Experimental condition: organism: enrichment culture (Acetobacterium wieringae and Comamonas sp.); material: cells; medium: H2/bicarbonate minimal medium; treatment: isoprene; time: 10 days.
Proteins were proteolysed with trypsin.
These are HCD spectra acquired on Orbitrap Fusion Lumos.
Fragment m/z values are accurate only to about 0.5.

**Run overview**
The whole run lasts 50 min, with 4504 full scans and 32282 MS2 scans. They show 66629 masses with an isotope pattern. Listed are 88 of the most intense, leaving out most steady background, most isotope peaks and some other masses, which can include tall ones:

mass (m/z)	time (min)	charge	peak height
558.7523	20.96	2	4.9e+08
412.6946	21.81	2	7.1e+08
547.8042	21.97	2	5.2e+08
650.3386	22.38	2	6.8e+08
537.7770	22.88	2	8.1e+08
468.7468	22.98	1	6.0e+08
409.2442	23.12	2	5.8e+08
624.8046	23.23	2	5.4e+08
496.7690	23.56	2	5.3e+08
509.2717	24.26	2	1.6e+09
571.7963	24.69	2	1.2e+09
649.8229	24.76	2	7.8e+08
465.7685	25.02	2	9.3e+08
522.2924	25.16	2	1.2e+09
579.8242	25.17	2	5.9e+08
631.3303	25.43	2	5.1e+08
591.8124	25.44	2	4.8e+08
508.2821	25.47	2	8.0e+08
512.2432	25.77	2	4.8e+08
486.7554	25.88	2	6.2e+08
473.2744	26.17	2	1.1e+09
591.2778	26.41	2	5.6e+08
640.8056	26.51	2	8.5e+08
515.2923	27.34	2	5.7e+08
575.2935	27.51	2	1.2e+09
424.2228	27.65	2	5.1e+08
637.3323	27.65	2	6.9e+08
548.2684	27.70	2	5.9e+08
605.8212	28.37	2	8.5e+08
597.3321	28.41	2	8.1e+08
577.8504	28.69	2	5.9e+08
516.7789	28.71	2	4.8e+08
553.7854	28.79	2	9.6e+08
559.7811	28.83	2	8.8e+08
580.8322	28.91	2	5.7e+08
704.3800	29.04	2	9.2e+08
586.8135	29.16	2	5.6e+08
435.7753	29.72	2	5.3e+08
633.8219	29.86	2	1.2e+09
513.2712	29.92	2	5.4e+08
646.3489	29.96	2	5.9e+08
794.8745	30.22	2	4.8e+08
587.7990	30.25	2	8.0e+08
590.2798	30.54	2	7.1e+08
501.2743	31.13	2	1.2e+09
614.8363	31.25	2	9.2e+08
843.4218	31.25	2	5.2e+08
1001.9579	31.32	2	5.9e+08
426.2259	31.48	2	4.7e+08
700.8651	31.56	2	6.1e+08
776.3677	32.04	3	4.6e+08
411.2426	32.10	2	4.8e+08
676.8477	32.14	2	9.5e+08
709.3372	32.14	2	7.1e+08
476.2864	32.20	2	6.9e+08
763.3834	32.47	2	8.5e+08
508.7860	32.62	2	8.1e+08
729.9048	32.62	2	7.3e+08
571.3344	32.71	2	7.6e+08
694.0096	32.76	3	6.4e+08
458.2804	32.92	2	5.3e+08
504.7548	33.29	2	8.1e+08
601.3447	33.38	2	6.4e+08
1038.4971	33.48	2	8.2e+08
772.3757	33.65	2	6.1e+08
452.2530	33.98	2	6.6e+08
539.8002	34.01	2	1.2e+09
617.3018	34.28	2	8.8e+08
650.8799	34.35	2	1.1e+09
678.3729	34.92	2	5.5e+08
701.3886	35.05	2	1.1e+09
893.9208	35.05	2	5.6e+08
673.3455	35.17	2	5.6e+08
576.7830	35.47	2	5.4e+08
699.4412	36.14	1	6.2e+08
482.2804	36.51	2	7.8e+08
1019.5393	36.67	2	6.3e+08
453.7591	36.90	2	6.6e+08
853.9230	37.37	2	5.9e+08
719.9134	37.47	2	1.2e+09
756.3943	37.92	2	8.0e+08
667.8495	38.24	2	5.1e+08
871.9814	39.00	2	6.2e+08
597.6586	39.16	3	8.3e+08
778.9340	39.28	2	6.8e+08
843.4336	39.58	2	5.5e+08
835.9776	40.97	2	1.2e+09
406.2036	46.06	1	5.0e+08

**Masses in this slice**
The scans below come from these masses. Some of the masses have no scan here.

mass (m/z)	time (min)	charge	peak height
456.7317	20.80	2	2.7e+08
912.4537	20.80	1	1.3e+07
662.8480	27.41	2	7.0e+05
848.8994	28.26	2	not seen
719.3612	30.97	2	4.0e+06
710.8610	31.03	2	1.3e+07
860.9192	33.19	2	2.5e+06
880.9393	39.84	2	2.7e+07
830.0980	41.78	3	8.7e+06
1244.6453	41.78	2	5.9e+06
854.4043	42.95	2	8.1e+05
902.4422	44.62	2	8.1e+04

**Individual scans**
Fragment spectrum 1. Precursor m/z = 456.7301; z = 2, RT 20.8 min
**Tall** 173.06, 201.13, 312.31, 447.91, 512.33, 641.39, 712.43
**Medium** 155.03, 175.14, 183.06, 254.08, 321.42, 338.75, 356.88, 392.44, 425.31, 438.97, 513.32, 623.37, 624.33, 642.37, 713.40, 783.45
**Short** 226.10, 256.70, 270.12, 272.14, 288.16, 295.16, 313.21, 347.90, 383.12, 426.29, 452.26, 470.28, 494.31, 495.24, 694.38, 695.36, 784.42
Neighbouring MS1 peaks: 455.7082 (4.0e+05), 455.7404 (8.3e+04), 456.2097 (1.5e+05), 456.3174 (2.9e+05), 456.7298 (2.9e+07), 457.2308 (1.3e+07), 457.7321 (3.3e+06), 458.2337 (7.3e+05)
Match: EAAESLHR, probability 99%
Peak labels: {"512.33": "y4", "712.43": "y6", "447.91": "parent-H2O^2", "641.39": "y5", "312.31": "y2", "173.06": "a2", "201.13": "b2", "713.40": "y6 iso1", "356.88": "y6^2", "513.32": "y4 iso1", "175.14": "y1", "425.31": "y3", "642.37": "y5 iso1", "392.44": "y7^2", "623.37": "y5-H2O", "183.06": "b2-H2O", "783.45": "y7", "321.42": "y5^2", "254.08": "b3-H2O", "383.12": "b4-H2O", "272.14": "b3", "426.29": "y3 iso1", "256.70": "y4^2", "495.24": "y4-NH3", "694.38": "y6-H2O", "470.28": "b5-H2O", "295.16": "y2-NH3", "784.42": "y7 iso1", "494.31": "y4-H2O"}

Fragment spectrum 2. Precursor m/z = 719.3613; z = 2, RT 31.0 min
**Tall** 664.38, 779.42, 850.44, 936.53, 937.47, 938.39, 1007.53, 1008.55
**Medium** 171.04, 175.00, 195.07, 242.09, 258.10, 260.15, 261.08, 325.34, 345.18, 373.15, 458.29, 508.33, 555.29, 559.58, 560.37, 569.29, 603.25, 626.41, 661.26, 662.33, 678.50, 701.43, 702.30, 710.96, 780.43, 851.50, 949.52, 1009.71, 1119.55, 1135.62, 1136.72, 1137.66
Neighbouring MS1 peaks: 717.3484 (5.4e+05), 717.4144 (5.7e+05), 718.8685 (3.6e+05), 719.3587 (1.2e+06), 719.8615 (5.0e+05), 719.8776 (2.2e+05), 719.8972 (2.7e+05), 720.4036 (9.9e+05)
Match: GLMQASAN[Deamidated]GVYVAR, probability 99%
Peak labels: {"937.47": "y9", "1008.55": "y10", "779.42": "y7", "664.38": "y6", "850.44": "y8", "938.39": "y9 iso1", "780.43": "y7 iso1", "508.33": "y4", "1136.72": "y11", "1119.55": "y11-NH3", "1137.66": "y11 iso1", "851.50": "y8 iso1", "1009.71": "y10 iso1", "171.04": "b2", "345.18": "y3", "175.00": "y1"}

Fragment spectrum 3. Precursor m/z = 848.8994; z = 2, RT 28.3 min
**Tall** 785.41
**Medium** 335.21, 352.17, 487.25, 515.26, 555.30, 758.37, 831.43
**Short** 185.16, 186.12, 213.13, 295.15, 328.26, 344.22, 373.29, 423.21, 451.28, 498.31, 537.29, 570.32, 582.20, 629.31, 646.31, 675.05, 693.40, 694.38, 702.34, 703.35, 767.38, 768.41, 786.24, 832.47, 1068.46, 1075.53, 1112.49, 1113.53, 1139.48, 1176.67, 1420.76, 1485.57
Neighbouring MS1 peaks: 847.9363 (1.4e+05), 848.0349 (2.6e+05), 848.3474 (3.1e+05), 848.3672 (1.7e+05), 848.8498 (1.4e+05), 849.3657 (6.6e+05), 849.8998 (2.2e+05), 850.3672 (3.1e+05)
Match: VIDETGEM[Oxidation]LGVM[Oxidation]NTR, probability 90%
Peak labels: {"185.16": "a2", "693.40": "y6", "328.26": "b3", "570.32": "y10^2", "1139.48": "y10", "373.29": "y3-NH3", "213.13": "b2", "537.29": "y4", "694.38": "y6 iso1"}

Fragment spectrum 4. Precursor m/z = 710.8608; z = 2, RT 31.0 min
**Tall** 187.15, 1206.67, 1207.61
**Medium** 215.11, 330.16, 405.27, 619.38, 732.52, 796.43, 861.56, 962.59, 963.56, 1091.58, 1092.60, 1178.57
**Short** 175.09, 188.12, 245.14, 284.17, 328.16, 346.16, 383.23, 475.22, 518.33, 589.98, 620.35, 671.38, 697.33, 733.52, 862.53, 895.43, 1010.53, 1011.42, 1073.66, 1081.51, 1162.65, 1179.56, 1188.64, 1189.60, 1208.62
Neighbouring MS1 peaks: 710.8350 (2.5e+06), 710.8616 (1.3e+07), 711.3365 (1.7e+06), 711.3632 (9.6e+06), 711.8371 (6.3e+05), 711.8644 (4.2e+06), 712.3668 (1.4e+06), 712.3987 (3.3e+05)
Match: TIDETEITITER, probability 99%
Peak labels: {"1206.67": "y10", "187.15": "a2", "1207.61": "y10 iso1", "962.59": "y8", "619.38": "y5", "861.56": "y7", "732.52": "y6", "1091.58": "y9", "215.11": "b2", "963.56": "y8 iso1", "330.16": "b3", "1092.60": "y9 iso1", "405.27": "y3", "862.53": "y7 iso1", "1188.64": "y10-H2O", "733.52": "y6 iso1", "518.33": "y4", "175.09": "y1", "620.35": "y5 iso1", "671.38": "b6-H2O", "1073.66": "y9-H2O"}

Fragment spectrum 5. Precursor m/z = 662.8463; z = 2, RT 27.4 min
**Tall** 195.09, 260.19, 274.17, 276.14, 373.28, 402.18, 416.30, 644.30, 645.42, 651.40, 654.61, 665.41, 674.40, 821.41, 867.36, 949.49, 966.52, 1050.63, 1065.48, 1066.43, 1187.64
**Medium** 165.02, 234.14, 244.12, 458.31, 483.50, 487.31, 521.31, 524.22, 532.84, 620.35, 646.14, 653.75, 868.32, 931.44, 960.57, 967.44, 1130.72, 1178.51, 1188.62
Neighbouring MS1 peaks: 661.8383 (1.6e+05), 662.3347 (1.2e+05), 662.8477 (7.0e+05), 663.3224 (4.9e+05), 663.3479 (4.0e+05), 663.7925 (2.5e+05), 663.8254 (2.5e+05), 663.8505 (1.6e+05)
Match: HGGIGNN[Deamidated]SEVVIK, probability 90% or HGGIGN[Deamidated]NSEVVIK, probability 10%
Localization is not certain.
Peak labels under the best match: {"867.36": "b9", "966.52": "b10", "1065.48": "b11", "260.19": "y2", "195.09": "b2", "674.40": "y6", "1187.64": "y12", "651.40": "b7", "1066.43": "b11 iso1", "653.75": "parent-H2O^2", "1188.62": "y12 iso1", "960.57": "y9", "868.32": "b9 iso1", "1178.51": "b12", "458.31": "y4", "967.44": "b10 iso1", "1130.72": "y11", "234.14": "b3-H2O", "524.22": "b11-H2O^2"}

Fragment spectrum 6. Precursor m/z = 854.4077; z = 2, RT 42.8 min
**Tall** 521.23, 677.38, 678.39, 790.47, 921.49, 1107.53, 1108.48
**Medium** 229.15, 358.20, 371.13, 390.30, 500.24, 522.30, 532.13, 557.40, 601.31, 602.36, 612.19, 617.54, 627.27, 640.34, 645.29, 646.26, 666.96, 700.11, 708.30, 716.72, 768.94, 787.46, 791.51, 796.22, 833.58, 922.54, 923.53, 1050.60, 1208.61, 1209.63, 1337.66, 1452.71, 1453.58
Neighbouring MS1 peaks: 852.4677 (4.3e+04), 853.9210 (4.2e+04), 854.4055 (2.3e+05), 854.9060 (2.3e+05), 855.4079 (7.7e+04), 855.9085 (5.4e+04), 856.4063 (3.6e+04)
Match: [Carbamyl]-VIDETGEMLGVMNTR, probability 85%
Peak labels: {"677.38": "y6", "1107.53": "y10", "521.23": "y4", "678.39": "y6 iso1", "790.47": "y7", "921.49": "y8", "1108.48": "y10 iso1", "1452.71": "y13", "1208.61": "y11", "640.34": "b6-H2O", "601.31": "b5", "1453.58": "y13 iso1", "390.30": "y3", "500.24": "b4", "1337.66": "y12", "922.54": "y8 iso1", "522.30": "y4 iso1", "371.13": "b3", "1050.60": "y9", "787.46": "b7"}

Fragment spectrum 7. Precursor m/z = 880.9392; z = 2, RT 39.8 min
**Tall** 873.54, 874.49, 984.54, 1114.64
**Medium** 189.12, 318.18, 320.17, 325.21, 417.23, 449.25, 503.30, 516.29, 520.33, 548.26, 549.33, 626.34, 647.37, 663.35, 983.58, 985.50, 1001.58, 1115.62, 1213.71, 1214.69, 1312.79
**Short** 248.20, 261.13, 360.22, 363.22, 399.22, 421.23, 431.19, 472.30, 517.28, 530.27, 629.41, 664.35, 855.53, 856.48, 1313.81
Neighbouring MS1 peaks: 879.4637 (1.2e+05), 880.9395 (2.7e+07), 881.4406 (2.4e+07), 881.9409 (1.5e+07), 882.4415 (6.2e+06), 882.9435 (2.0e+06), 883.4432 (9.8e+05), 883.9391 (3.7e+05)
Match: MGMEVVLQPINWDTK, probability 99%
Peak labels: {"873.54": "y7", "1114.64": "y9", "984.54": "y8-NH3", "874.49": "y7 iso1", "1213.71": "y10", "449.25": "b4", "663.35": "y5", "548.26": "b5", "1214.69": "y10 iso1", "1115.62": "y9 iso1", "549.33": "y4", "983.58": "y8-H2O", "189.12": "b2", "520.33": "a5", "1001.58": "y8", "320.17": "b3", "647.37": "b6", "1312.79": "y11", "856.48": "y7-NH3", "855.53": "y7-H2O", "248.20": "y2", "363.22": "y3", "431.19": "b4-H2O", "421.23": "a4", "1313.81": "y11 iso1", "629.41": "b6-H2O", "664.35": "y5 iso1", "530.27": "b5-H2O"}

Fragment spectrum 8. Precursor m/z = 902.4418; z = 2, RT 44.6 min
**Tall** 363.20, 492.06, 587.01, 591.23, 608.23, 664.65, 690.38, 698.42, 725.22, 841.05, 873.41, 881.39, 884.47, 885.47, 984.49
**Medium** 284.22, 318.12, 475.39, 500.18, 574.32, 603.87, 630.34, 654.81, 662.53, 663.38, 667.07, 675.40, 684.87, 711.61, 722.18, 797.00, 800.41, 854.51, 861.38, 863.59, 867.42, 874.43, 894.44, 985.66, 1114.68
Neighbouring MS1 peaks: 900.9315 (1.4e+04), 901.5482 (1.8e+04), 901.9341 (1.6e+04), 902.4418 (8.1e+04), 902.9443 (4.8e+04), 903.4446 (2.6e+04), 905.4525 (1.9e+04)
Match: [Carbamyl]-MGMEVVLQPINWDTK, probability 40%
Peak labels: {"873.41": "y7", "690.38": "b6", "591.23": "b5", "492.06": "b4", "363.20": "y3 or b3", "874.43": "y7 iso1", "1114.68": "y9"}

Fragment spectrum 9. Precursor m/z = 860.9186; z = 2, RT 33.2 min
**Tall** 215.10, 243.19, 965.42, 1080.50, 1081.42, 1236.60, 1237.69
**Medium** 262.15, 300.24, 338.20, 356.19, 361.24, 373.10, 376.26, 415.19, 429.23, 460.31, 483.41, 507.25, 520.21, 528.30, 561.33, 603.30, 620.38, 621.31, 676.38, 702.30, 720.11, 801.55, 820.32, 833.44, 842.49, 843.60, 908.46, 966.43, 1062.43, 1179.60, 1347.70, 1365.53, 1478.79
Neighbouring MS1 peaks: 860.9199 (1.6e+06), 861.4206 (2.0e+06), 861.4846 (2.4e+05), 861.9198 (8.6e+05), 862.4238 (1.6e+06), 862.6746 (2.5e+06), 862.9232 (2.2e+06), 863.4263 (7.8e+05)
Match: EIIEGVN[Deamidated]GTMDTVVDK, probability 98%
Peak labels: {"1080.50": "y10", "243.19": "b2", "1236.60": "y12", "215.10": "a2", "1081.42": "y10 iso1", "965.42": "y9", "1237.69": "y12 iso1", "1365.53": "y13", "561.33": "y5", "1179.60": "y11", "262.15": "y2", "460.31": "y4", "361.24": "y3", "966.43": "y9 iso1", "338.20": "b3-H2O", "356.19": "b3", "676.38": "y6", "908.46": "y8", "1062.43": "y10-H2O", "1347.70": "y13-H2O", "1478.79": "y14", "483.41": "y9^2"}

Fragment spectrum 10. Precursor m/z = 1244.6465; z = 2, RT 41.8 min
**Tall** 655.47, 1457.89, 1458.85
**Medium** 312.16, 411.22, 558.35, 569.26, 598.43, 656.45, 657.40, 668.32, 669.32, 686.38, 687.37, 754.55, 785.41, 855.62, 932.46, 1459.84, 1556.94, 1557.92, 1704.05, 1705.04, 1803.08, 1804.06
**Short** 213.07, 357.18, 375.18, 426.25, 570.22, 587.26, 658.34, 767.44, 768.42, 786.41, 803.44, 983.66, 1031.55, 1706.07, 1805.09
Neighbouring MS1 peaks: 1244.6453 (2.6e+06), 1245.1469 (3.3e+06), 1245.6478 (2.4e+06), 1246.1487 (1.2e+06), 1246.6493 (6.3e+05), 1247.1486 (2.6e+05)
Match: EMNPDVVFVPDYVQTVGPILQK, probability 99%
Peak labels: {"1457.89": "y13", "1458.85": "y13 iso1", "655.47": "y6", "1705.04": "y15 iso1", "1704.05": "y15", "1557.92": "y14 iso1", "1556.94": "y14", "785.41": "b7", "1803.08": "y16", "686.38": "b6", "1804.06": "y16 iso1", "656.45": "y6 iso1", "598.43": "y5", "855.62": "y8", "669.32": "b6-NH3", "932.46": "b8", "754.55": "y7", "569.26": "b5-H2O", "668.32": "b6-H2O", "687.37": "b6 iso1", "786.41": "b7 iso1", "768.42": "b7-NH3", "983.66": "y9", "1031.55": "b9", "375.18": "b3", "767.44": "b7-H2O", "587.26": "b5", "357.18": "b3-H2O"}

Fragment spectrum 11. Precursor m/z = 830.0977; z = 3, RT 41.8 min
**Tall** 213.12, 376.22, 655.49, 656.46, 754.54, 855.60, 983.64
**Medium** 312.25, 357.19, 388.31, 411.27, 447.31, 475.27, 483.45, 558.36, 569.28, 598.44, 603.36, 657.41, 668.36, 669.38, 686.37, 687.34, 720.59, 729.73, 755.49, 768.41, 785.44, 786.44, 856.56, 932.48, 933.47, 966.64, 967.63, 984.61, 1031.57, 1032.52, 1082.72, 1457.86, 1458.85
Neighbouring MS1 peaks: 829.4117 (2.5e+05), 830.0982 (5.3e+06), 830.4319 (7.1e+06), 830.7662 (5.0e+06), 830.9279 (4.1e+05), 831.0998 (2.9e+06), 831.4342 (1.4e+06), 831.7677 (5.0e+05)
Same neutral mass as scan 10, at another charge and at about the same time. Shared peaks include that scan's b8, b9, y5, y6, y7, y8, y9 and y13.
Match: EMNPDVVFVPDYVQTVGPILQK, probability 99%
Peak labels: {"655.49": "y6", "855.60": "y8", "983.64": "y9", "754.54": "y7", "656.46": "y6 iso1", "785.44": "b7", "598.44": "y5", "686.37": "b6", "966.64": "y9-NH3", "1457.86": "y13", "932.48": "b8", "388.31": "y3", "1458.85": "y13 iso1", "1031.57": "b9", "984.61": "y9 iso1", "856.56": "y8 iso1", "786.44": "b7 iso1", "669.38": "b6-NH3", "687.34": "b6 iso1", "720.59": "y13-H2O^2", "755.49": "y7 iso1", "668.36": "b6-H2O", "729.73": "y13^2", "1032.52": "b9 iso1", "1082.72": "y10", "483.45": "y4-H2O or y9-H2O^2", "357.19": "b3-H2O", "569.28": "b5-H2O", "967.63": "y9-NH3 iso1", "933.47": "b8 iso1", "768.41": "b7-NH3"}

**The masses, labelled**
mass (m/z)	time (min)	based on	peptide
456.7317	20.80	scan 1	EAAESLHR
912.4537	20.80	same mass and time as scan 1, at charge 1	EAAESLHR
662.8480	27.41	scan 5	HGGIGNN[Deamidated]SEVVIK (site uncertain)
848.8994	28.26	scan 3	VIDETGEM[Oxidation]LGVM[Oxidation]NTR
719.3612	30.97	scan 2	GLMQASAN[Deamidated]GVYVAR
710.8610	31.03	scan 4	TIDETEITITER
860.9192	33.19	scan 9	EIIEGVN[Deamidated]GTMDTVVDK
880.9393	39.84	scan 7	MGMEVVLQPINWDTK
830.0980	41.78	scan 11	EMNPDVVFVPDYVQTVGPILQK
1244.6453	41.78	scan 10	EMNPDVVFVPDYVQTVGPILQK
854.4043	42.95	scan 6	[Carbamyl]-VIDETGEMLGVMNTR
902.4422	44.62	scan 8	[Carbamyl]-MGMEVVLQPINWDTK (only a guess)